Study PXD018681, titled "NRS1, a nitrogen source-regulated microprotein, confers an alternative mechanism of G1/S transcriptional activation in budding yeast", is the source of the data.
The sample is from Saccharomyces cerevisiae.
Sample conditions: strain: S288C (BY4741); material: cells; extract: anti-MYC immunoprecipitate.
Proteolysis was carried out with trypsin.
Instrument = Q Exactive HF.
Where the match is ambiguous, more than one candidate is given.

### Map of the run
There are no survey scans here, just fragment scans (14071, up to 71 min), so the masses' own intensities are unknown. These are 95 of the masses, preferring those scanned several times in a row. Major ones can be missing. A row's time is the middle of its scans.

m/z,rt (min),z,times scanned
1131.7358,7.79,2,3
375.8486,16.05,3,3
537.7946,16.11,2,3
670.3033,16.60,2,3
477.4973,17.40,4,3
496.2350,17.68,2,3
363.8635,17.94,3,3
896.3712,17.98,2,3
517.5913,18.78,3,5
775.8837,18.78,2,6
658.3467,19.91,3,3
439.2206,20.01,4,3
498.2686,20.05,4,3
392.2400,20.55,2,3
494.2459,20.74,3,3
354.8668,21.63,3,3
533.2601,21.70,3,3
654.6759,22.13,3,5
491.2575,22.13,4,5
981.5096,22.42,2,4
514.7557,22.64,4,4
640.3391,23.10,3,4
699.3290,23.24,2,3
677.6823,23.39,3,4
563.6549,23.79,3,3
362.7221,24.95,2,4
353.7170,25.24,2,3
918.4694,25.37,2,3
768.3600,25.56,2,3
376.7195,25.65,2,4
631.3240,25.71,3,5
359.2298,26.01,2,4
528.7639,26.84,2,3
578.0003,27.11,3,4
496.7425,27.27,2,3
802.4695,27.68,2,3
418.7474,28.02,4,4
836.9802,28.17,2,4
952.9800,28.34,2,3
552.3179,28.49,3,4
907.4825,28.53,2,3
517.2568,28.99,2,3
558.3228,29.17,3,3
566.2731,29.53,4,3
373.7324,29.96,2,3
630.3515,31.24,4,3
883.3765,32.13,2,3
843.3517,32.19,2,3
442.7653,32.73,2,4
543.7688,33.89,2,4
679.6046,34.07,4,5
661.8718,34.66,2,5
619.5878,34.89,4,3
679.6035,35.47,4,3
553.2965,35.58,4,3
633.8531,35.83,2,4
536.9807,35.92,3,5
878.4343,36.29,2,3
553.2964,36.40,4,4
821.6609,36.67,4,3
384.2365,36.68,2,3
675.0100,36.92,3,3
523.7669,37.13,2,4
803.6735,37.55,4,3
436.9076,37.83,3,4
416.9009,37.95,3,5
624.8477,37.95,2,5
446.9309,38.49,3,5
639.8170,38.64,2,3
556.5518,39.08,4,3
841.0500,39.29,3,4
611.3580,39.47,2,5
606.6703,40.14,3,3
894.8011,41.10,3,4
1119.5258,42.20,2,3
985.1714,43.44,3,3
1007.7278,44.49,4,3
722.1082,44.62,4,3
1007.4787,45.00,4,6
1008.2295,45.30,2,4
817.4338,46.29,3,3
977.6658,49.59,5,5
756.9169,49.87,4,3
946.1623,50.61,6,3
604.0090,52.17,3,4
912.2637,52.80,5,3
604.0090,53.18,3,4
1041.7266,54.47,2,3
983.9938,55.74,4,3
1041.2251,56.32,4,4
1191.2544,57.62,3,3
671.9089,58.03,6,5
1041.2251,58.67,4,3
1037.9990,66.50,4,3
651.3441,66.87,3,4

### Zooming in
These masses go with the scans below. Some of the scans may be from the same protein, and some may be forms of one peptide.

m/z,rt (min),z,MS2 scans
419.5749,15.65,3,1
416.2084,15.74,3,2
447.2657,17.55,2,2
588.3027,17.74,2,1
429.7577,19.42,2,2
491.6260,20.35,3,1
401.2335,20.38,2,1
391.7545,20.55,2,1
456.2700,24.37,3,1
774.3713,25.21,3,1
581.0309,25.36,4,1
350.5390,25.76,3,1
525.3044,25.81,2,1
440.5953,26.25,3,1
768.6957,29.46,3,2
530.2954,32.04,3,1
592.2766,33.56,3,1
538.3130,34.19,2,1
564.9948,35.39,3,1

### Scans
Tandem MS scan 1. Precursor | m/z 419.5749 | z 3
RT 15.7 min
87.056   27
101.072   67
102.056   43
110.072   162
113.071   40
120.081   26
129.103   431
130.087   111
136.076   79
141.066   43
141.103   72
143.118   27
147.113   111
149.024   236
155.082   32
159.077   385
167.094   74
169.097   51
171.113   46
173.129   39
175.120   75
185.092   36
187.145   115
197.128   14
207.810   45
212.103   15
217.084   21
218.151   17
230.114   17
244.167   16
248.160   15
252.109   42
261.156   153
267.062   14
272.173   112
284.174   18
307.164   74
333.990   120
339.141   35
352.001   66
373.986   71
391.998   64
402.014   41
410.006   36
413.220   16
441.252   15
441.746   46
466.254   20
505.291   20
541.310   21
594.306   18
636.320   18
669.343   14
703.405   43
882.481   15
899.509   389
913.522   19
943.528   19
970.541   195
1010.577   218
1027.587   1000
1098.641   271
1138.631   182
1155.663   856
Best hit: TGAPARSERLAK
Estimated confidence: 99%
Source protein: Enolase 2 (ENO2, P00925) (or a close relative)
Fragment assignments: 1155.663 is y11, 129.103 is y1-H2O, 159.077 is b2, 1098.641 is y10, 1010.577 is y9-NH3, 1138.631 is y11-NH3, 130.087 is y1-NH3, 147.113 is y1, 141.103 is AP-CO internal, 169.097 is AP internal, 141.066 is b2-H2O, 703.405 is y6, 102.056 is immonium E, 217.084 is SE internal, 541.310 is y10-NH3 2+, 913.522 is y8-NH3, 218.151 is y2, 230.114 is b3, 212.103 is b3-H2O

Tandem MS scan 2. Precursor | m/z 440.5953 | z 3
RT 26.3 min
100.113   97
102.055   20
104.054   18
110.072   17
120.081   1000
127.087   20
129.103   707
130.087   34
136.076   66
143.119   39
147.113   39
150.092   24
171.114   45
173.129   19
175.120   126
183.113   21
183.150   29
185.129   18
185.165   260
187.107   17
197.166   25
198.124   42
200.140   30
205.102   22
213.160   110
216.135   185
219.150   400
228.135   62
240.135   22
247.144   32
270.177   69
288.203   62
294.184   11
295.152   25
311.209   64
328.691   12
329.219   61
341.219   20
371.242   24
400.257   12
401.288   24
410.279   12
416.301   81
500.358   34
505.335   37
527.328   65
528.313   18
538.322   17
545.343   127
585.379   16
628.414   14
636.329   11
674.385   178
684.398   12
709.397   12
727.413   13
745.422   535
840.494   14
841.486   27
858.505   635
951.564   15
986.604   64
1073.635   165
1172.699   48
Best hit: FVSKLAEEKIR
Estimated confidence: 99%
Source protein: Large ribosomal subunit protein uL15 (RPL28, P02406)
Fragment assignments: 120.081 is immonium F, 858.505 is y7, 745.422 is y6, 219.150 is a2, 216.135 is SK internal, 674.385 is y5, 1073.635 is y9, 545.343 is y4, 175.120 is y1, 416.301 is y3, 527.328 is y4-H2O, 311.209 is SKL-H2O internal, 986.604 is y8, 288.203 is y2, 329.219 is SKL internal, 1172.699 is y10, 198.124 is SK-H2O internal, 247.144 is b2, 200.140 is y3-NH3 2+, 841.486 is y7-NH3, 102.055 is immonium E, 185.129 is LA internal, 528.313 is y4-NH3, 187.107 is VS internal, 840.494 is y7-H2O, 727.413 is y6-H2O, 328.691 is y5-H2O 2+, 400.257 is SKLA internal

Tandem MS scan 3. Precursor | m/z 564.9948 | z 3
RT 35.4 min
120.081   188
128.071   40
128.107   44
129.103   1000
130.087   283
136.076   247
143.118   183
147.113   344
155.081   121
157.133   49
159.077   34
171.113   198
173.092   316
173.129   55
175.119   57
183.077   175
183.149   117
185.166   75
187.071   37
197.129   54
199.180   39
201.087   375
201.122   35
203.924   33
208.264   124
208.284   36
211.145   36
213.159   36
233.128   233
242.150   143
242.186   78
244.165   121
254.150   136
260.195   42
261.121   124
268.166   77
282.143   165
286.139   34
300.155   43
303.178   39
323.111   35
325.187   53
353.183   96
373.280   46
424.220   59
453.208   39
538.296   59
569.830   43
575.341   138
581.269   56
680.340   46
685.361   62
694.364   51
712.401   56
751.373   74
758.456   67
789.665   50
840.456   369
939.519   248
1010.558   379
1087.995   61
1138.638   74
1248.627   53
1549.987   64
Best hit: EAVAALKAVGAHSDLLK
Estimated confidence: 99%
Source protein: Large ribosomal subunit protein uL4A (RPL4A, P10664) (or a close relative)
Fragment assignments: 129.103 is y1-H2O, 1010.558 is y10, 201.087 is b2, 840.456 is y8, 147.113 is y1, 173.092 is a2, 130.087 is y1-NH3, 939.519 is y9, 171.113 is AV internal, 143.118 is AV-CO internal, 183.077 is b2-H2O, 282.143 is b3-H2O, 242.150 is AVA internal, 575.341 is y5, 353.183 is b4-H2O, 242.186 is y2-H2O, 1138.638 is y11, 424.220 is b5-H2O, 712.401 is y6, 373.280 is y3, 569.830 is y11 2+, 300.155 is b3, 260.195 is y2, 453.208 is HSDL internal

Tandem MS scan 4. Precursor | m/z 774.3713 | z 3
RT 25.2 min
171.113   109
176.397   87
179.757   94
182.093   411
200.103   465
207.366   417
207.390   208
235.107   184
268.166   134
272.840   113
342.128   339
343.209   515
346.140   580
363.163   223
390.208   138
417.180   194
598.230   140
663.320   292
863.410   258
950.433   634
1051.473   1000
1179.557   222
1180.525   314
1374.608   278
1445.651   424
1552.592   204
Best hit: QAYAVSEKAGHQTSAESWGTGR
Estimated confidence: 90%
Source protein: Large ribosomal subunit protein uL4A (RPL4A, P10664) (or a close relative)
Fragment assignments: 1051.473 is y10, 950.433 is y9, 346.140 is b3-NH3, 200.103 is b2, 182.093 is b2-H2O, 663.320 is y6, 863.410 is y8, 363.163 is b3, 1179.557 is y11, 417.180 is b4-NH3, 235.107 is AY internal, 390.208 is y4, 171.113 is AV internal

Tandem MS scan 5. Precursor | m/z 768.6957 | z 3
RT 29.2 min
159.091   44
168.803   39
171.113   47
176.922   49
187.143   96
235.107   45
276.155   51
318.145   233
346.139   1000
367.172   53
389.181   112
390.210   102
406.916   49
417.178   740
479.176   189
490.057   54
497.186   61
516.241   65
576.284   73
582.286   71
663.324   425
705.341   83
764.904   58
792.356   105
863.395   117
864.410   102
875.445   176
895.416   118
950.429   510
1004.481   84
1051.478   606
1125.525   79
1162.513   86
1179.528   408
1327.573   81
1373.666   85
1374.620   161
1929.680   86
Relative to scan 4, this peptide measures about 17.03 Da lighter. Recurring here: that scan's y4, y6, y8, y9 and y10. Moved by the same mass: scan 4's b3 to 346.139.
Best hit: (pyro)-QAYAVSEKAGHQTSAESWGTGR
Estimated confidence: 99%
Source protein: Large ribosomal subunit protein uL4A (RPL4A, P10664) (or a close relative)
Fragment assignments: 346.139 is b3, 417.178 is b4, 1051.478 is y10, 950.429 is y9, 663.324 is y6, 1179.528 is y11, 318.145 is a3, 863.395 is y8, 389.181 is a4, 792.356 is y7, 390.210 is y4, 1162.513 is y11-NH3, 1125.525 is b11, 576.284 is y5, 516.241 is b5, 367.172 is HQT internal, 171.113 is AV internal, 235.107 is AY internal, 159.091 is immonium W

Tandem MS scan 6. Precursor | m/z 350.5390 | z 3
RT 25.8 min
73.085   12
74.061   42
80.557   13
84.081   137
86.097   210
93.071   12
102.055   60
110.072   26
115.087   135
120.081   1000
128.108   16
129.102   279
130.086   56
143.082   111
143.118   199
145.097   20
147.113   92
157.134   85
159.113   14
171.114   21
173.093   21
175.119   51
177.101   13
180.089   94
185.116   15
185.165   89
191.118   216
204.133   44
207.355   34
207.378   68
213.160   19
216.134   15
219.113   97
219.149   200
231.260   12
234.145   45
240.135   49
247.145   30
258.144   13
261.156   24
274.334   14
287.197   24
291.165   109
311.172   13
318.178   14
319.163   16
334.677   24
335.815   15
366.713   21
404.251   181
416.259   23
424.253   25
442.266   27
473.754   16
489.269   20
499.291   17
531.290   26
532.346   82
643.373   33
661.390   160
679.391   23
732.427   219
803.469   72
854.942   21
Best hit: VFAAEKLGSK
Estimated confidence: 99%
Source protein: Large ribosomal subunit protein uL4A (RPL4A, P10664) (or a close relative)
Fragment assignments: 120.081 is immonium F, 129.102 is y1-H2O, 732.427 is y7, 191.118 is FA-CO internal, 86.097 is immonium L/I, 219.149 is a2, 143.118 is LG-CO internal, 404.251 is y4, 661.390 is y6, 84.081 is immonium K-NH3, 115.087 is AA-CO internal, 143.082 is AA internal, 291.165 is y3, 219.113 is FA internal, 147.113 is y1, 532.346 is y5, 803.469 is y8, 102.055 is immonium E, 130.086 is y1-NH3, 240.135 is EK-H2O internal, 234.145 is y2, 74.061 is y1 2+, 643.373 is y6-H2O, 247.145 is b2, 442.266 is AEKL internal, 366.713 is y7 2+, 171.114 is LG internal, 216.134 is y2-H2O, 318.178 is b3, 258.144 is EK internal

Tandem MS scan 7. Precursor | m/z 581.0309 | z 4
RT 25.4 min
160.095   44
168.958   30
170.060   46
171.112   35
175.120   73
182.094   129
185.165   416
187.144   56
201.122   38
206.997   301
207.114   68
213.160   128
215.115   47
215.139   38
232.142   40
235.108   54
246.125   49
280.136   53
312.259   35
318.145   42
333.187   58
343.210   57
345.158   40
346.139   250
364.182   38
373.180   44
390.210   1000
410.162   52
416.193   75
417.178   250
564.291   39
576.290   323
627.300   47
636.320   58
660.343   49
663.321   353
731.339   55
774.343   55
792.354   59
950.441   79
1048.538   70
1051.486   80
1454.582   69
Same neutral mass as scan 4, in a different charge state and at about the same time. The peaks in common include scan 4's y4, y6, y9 and y10.
Best hit: QAYAVSEKAGHQTSAESWGTGR
Estimated confidence: 90%
Source protein: Large ribosomal subunit protein uL4A (RPL4A, P10664) (or a close relative)
Fragment assignments: 390.210 is y4, 663.321 is y6, 576.290 is y5, 417.178 is b4-NH3, 346.139 is b3-NH3, 182.094 is b2-H2O, 1051.486 is y10, 950.441 is y9, 416.193 is b4-H2O, 175.120 is y1, 207.114 is AY-CO internal, 792.354 is y7, 333.187 is y3, 774.343 is y7-H2O, 731.339 is b7-H2O, 235.108 is AY internal, 280.136 is y5-NH3 2+, 627.300 is b12-NH3 2+, 215.115 is y2-NH3, 373.180 is y4-NH3, 232.142 is y2, 345.158 is b3-H2O, 171.112 is AV internal

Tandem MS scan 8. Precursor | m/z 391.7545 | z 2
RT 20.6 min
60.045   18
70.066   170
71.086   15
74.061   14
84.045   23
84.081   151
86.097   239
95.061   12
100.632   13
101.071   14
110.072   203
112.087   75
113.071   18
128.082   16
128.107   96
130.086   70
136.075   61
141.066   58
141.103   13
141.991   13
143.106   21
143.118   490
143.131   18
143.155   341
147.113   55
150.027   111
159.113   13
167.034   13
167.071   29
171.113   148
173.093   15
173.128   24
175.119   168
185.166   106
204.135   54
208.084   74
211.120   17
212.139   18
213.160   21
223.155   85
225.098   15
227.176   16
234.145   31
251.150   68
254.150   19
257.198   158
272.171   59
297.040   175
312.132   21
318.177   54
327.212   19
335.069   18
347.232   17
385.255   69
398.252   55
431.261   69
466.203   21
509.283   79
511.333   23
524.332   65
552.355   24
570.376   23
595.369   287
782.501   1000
Best hit: AVARIPR
Estimated confidence: 80%
Source protein: Large ribosomal subunit protein uL4A (RPL4A, P10664) (or a close relative), if the peptide is right
Fragment assignments: 782.501 is prec, 143.118 is a2, 595.369 is y5-NH3, 86.097 is immonium L/I, 70.066 is immonium P, 175.119 is y1, 171.113 is b2, 112.087 is immonium R-NH3, 385.255 is y3, 524.332 is y4-NH3, 272.171 is y2, 398.252 is b4, 511.333 is b5, 327.212 is VAR internal

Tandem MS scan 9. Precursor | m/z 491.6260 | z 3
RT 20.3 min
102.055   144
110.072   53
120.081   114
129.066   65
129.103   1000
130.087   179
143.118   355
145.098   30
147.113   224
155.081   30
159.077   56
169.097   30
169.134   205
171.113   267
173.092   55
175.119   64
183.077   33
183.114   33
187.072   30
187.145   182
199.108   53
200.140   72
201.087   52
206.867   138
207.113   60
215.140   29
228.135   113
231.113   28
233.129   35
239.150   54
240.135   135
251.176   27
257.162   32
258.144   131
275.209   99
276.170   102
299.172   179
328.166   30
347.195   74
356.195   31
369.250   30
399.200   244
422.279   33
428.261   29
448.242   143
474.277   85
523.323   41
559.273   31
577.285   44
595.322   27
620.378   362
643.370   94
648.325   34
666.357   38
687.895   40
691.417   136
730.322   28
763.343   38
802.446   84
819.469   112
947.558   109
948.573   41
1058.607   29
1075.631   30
Best hit: VAQVQKQAPTFKK
Estimated confidence: 99%
Source protein: Peroxiredoxin TSA1 (TSA1, P34760)
Fragment assignments: 129.103 is y1-H2O, 620.378 is y5, 143.118 is a2, 171.113 is b2, 147.113 is y1, 130.087 is y1-NH3, 299.172 is b3, 691.417 is y6, 120.081 is immonium F, 819.469 is y7, 947.558 is y8, 275.209 is y2, 643.370 is y11-NH3 2+, 802.446 is y7-NH3, 523.323 is y4, 422.279 is y3, 356.195 is QVQ internal, 1075.631 is y9, 1058.607 is y9-NH3

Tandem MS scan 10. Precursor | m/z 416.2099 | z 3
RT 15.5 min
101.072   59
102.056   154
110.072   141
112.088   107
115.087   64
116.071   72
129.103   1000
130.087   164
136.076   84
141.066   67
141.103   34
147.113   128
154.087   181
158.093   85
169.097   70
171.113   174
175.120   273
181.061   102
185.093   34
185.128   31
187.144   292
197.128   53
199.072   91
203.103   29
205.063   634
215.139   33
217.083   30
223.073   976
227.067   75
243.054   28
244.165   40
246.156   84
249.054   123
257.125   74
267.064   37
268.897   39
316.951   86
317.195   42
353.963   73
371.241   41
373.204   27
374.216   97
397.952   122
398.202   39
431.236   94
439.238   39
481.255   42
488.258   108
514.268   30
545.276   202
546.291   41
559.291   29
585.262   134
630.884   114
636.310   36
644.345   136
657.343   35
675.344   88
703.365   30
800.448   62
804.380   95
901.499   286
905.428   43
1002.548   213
Best hit: EDTTRVGGGGAAR
Estimated confidence: 99%
Source protein: Small ribosomal subunit protein uS7 (RPS5, P26783)
Fragment assignments: 901.499 is y10, 175.120 is y1, 1002.548 is y11, 545.276 is y7, 102.056 is a1, 644.345 is y8, 585.262 is b5-H2O, 488.258 is y6, 112.088 is immonium R-NH3, 374.216 is y4, 431.236 is y5, 158.093 is y1-NH3, 246.156 is y2, 227.067 is b2-H2O, 257.125 is GGAA internal, 800.448 is y9, 317.195 is y3, 217.083 is a2, 559.291 is y12 2+

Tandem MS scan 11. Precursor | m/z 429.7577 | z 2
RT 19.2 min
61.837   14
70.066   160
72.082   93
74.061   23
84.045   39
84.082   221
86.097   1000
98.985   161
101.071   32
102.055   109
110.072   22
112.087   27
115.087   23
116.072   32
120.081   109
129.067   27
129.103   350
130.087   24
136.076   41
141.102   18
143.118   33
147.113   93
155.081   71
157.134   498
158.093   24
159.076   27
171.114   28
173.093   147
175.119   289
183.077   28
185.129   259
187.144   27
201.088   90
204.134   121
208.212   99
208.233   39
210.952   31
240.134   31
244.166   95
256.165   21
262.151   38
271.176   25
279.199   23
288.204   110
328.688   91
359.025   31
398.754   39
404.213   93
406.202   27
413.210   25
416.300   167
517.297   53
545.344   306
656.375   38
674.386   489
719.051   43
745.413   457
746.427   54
Relative to scan 2, the neutral mass is about 461.26 Da lighter. Shared peaks include that scan's y1, y2, y3, y4 and y5.
Best hit: LAEEKIR
Estimated confidence: 99%
Source protein: Large ribosomal subunit protein uL15 (RPL28, P02406)
Fragment assignments: 86.097 is immonium L/I, 157.134 is a2, 674.386 is y5, 545.344 is y4, 175.119 is y1, 185.129 is b2, 84.082 is immonium K-NH3, 416.300 is y3, 173.093 is AE-CO internal, 288.204 is y2, 102.055 is immonium E, 328.688 is y5-H2O 2+, 201.088 is AE internal, 84.045 is immonium E-H2O, 656.375 is y5-H2O, 183.077 is AE-H2O internal, 112.087 is immonium R-NH3, 271.176 is y2-NH3, 158.093 is y1-NH3

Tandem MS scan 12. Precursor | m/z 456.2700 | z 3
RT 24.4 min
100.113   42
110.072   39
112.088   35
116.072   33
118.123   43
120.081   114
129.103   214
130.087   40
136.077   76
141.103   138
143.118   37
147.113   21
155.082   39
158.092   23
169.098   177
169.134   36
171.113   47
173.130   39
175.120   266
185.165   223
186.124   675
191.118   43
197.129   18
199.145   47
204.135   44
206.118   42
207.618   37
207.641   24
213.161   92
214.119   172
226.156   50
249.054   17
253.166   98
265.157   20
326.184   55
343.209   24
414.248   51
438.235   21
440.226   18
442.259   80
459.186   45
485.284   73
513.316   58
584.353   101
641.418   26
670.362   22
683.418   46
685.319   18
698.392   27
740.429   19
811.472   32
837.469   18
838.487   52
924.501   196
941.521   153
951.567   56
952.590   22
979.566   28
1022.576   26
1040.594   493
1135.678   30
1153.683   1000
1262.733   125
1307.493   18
Best hit: NVIVSNRVAAPAR
Estimated confidence: 99%
Source protein: Large ribosomal subunit protein uL10 (RPP0, P05317)
Fragment assignments: 1153.683 is y11, 186.124 is a2, 1040.594 is y10, 175.120 is y1, 185.165 is VI-CO internal, 924.501 is y9-NH3, 169.098 is AP internal, 214.119 is b2, 941.521 is y9, 141.103 is AP-CO internal, 584.353 is y6, 213.161 is VI internal, 485.284 is y5, 326.184 is y3-NH3, 414.248 is y4, 171.113 is VA internal, 143.118 is VA-CO internal, 112.088 is immonium R-NH3, 1135.678 is y11-H2O, 343.209 is y3, 158.092 is y1-NH3, 837.469 is y8-NH3

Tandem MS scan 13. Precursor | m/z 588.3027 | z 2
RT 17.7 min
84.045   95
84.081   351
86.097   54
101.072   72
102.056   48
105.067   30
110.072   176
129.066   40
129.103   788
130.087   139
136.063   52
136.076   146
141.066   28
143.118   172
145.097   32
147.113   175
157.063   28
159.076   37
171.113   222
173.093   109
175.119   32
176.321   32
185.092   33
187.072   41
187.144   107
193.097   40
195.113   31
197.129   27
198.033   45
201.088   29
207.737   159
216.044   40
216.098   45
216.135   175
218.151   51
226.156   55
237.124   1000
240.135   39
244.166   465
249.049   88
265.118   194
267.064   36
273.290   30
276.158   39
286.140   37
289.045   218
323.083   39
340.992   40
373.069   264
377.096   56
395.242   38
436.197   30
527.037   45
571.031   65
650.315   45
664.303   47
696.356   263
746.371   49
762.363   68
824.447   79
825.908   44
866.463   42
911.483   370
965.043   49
Best hit: TYSKTYSTPK
Estimated confidence: 99%
Source protein: Small ribosomal subunit protein uS4B (RPS9B, P05755) (or a close relative)
Fragment assignments: 237.124 is a2, 129.103 is y1-H2O, 244.166 is y2, 911.483 is y8, 84.081 is immonium K-NH3, 696.356 is y6, 265.118 is b2, 147.113 is y1, 136.076 is immonium Y, 130.087 is y1-NH3, 824.447 is y7, 226.156 is y2-H2O, 286.140 is STP internal

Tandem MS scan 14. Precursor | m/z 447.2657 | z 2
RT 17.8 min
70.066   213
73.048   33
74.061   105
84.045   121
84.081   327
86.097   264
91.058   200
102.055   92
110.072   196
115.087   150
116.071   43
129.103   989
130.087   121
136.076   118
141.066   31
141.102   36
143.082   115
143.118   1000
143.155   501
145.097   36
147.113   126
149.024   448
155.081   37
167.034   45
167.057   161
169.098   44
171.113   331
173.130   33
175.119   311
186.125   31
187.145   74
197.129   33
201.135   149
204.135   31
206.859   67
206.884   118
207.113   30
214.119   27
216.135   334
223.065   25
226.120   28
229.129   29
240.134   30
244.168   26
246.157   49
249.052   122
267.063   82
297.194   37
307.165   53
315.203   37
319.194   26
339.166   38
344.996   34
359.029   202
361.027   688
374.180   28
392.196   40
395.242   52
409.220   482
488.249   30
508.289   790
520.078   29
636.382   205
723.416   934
Best hit: AVSKVYAR
Estimated confidence: 99%
Source protein: Enolase 2 (ENO2, P00925) (or a close relative)
Fragment assignments: 143.118 is a2, 723.416 is y6, 508.289 is y4, 409.220 is y3, 171.113 is b2, 84.081 is immonium K-NH3, 175.119 is y1, 636.382 is y5, 136.076 is immonium Y, 246.157 is y2, 392.196 is y3-NH3, 297.194 is VSK-H2O internal, 315.203 is VSK internal, 240.134 is b3-H2O, 229.129 is y2-NH3

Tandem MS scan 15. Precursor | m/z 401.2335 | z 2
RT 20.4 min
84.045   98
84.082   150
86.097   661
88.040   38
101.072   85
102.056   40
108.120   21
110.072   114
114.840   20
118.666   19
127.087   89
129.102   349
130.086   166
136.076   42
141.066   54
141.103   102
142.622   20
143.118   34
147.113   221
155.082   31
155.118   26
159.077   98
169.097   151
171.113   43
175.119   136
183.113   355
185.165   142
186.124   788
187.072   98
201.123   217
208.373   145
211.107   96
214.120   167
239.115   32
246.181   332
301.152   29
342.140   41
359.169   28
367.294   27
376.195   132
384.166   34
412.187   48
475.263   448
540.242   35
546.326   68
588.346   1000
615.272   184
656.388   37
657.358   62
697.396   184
Compared with scan 12, the neutral mass is about 565.34 Da lighter. Recurring here: scan 12's b2 and y1. Shifted by that mass: that scan's y9 to 376.195 (y3 here), y10 to 475.263 (y4 here), y11 to 588.346 (y5 here).
Best hit: NVIVSNR
Estimated confidence: 90%
Source protein: Large ribosomal subunit protein uL10 (RPP0, P05317)
Fragment assignments: 588.346 is y5, 186.124 is a2, 86.097 is immonium L/I, 475.263 is y4, 214.120 is b2, 175.119 is y1, 376.195 is y3, 301.152 is VSN internal, 359.169 is y3-NH3

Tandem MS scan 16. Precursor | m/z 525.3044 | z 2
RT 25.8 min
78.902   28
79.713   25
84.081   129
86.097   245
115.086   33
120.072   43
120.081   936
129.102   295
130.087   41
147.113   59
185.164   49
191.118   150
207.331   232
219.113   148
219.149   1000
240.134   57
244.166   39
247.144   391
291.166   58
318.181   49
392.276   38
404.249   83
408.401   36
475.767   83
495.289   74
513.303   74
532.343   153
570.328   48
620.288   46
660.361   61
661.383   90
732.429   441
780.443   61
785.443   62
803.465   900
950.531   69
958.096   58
The same neutral mass as scan 6, in a different charge state and at about the same time. Recurring here: that scan's b3, y1, y3, y4, y5, y6, y7 and y8.
Best hit: VFAAEKLGSK
Estimated confidence: 99%
Source protein: Large ribosomal subunit protein uL4A (RPL4A, P10664) (or a close relative)
Fragment assignments: 219.149 is a2, 120.081 is immonium F, 803.465 is y8, 732.429 is y7, 247.144 is b2, 129.102 is y1-H2O, 86.097 is immonium L/I, 532.343 is y5, 191.118 is FA-CO internal, 219.113 is FA internal, 84.081 is immonium K-NH3, 661.383 is y6, 475.767 is y9 2+, 404.249 is y4, 950.531 is y9, 785.443 is y8-H2O, 147.113 is y1, 291.166 is y3, 318.181 is b3, 130.087 is y1-NH3

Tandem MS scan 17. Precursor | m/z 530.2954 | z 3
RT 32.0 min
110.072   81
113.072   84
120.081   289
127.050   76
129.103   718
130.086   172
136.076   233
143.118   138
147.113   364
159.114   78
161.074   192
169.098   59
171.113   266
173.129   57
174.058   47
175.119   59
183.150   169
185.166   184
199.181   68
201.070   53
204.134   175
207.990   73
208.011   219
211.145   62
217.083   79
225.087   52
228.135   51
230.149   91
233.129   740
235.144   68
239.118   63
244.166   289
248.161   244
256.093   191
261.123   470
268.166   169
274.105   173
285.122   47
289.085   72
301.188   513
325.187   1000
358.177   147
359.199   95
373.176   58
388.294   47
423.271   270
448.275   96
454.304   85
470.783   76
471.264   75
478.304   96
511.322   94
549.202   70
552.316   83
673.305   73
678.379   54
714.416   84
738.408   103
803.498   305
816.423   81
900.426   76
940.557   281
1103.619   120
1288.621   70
Best hit: IGSEVYHNLKSLTK
Estimated confidence: 99%
Source protein: Enolase 2 (ENO2, P00925) (or a close relative)
Fragment assignments: 129.103 is y1-H2O, 147.113 is y1, 803.498 is y7, 940.557 is y8, 171.113 is b2, 248.161 is y2, 136.076 is immonium Y, 256.093 is GSE-H2O internal, 274.105 is GSE internal, 130.086 is y1-NH3, 143.118 is a2, 1103.619 is y9, 738.408 is y13 2+, 448.275 is y4, 230.149 is a3, 552.316 is y9 2+, 110.072 is immonium H, 900.426 is b8, 470.783 is y8 2+

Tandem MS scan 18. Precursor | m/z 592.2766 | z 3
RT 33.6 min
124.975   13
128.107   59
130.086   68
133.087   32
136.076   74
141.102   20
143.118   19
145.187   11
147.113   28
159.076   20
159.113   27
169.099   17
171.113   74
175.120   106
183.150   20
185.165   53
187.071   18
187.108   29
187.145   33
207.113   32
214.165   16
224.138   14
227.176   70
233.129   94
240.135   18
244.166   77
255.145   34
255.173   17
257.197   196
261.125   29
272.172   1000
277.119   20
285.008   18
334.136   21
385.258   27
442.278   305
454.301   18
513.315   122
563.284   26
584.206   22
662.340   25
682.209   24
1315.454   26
Best hit: not identified

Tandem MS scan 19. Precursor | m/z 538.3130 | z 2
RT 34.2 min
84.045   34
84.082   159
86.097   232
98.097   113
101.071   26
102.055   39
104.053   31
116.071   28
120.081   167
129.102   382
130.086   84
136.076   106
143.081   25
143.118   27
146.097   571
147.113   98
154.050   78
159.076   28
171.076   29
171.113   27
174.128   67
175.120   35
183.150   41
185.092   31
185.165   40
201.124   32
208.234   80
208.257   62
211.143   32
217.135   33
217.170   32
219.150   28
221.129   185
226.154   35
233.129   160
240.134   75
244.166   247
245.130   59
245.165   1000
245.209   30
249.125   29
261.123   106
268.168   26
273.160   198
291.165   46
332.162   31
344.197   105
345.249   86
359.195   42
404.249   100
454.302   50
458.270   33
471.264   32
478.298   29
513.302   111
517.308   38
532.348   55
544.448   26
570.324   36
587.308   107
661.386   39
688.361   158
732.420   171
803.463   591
Relative to scan 6, the neutral mass is about 26.02 Da heavier. Recurring here: scan 6's y1, y3, y4, y5, y6, y7 and y8. Moved by the same mass: scan 6's b2 to 273.160, b3 to 344.197.
Best hit: (+26)-VFAAEKLGSK
Estimated confidence: 85%
Source protein: Large ribosomal subunit protein uL4A (RPL4A, P10664) (or a close relative)
Fragment assignments: 245.165 is a2, 803.463 is y8, 129.102 is y1-H2O, 86.097 is immonium L/I, 273.160 is b2, 732.420 is y7, 120.081 is immonium F, 84.082 is immonium K-NH3, 98.097 is a1, 344.197 is b3, 404.249 is y4, 147.113 is y1, 130.086 is y1-NH3, 532.348 is y5, 291.165 is y3, 661.386 is y6, 102.055 is immonium E, 84.045 is immonium E-H2O, 143.118 is LG-CO internal, 171.113 is LG internal, 143.081 is AA internal

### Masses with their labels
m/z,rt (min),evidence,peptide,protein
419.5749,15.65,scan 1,TGAPARSERLAK,ENO2 (or a close relative)
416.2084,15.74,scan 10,EDTTRVGGGGAAR,RPS5
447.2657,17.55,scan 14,AVSKVYAR,ENO2 (or a close relative)
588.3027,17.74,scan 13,TYSKTYSTPK,RPS9B (or a close relative)
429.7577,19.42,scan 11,LAEEKIR,RPL28
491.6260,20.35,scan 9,VAQVQKQAPTFKK,TSA1
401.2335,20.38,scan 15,NVIVSNR,RPP0
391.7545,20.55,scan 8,AVARIPR (uncertain),"RPL4A (or a close relative), if the peptide is right"
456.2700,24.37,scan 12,NVIVSNRVAAPAR,RPP0
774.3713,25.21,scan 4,QAYAVSEKAGHQTSAESWGTGR,RPL4A (or a close relative)
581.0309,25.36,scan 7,QAYAVSEKAGHQTSAESWGTGR,RPL4A (or a close relative)
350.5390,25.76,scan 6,VFAAEKLGSK,RPL4A (or a close relative)
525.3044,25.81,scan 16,VFAAEKLGSK,RPL4A (or a close relative)
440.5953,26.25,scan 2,FVSKLAEEKIR,RPL28
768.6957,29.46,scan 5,(pyro)-QAYAVSEKAGHQTSAESWGTGR,RPL4A (or a close relative)
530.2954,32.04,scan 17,IGSEVYHNLKSLTK,ENO2 (or a close relative)
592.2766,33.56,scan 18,unknown,-
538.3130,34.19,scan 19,(+26)-VFAAEKLGSK,RPL4A (or a close relative)
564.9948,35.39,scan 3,EAVAALKAVGAHSDLLK,RPL4A (or a close relative)

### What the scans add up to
- Scans 1, 14 and 17: 3 peptides of Enolase 2 (ENO2, P00925). These scans cover residues 2-9, 186-199 and 398-409 of its 437 residues. Each could also come from a close relative.
- Scans 2 and 11: 2 peptides of Large ribosomal subunit protein uL15 (RPL28, P02406). These scans cover residues 129-139 of its 149 residues.
- Scans 3, 4, 5, 6, 7, 16 and 19: 3 peptides of Large ribosomal subunit protein uL4A (RPL4A, P10664). These scans cover residues 48-69, 164-180 and 333-342 of its 362 residues. Each could also come from a close relative. Scan 8 may belong here too.
- Scans 12 and 15: 2 peptides of Large ribosomal subunit protein uL10 (RPP0, P05317). These scans cover residues 98-110 of its 312 residues.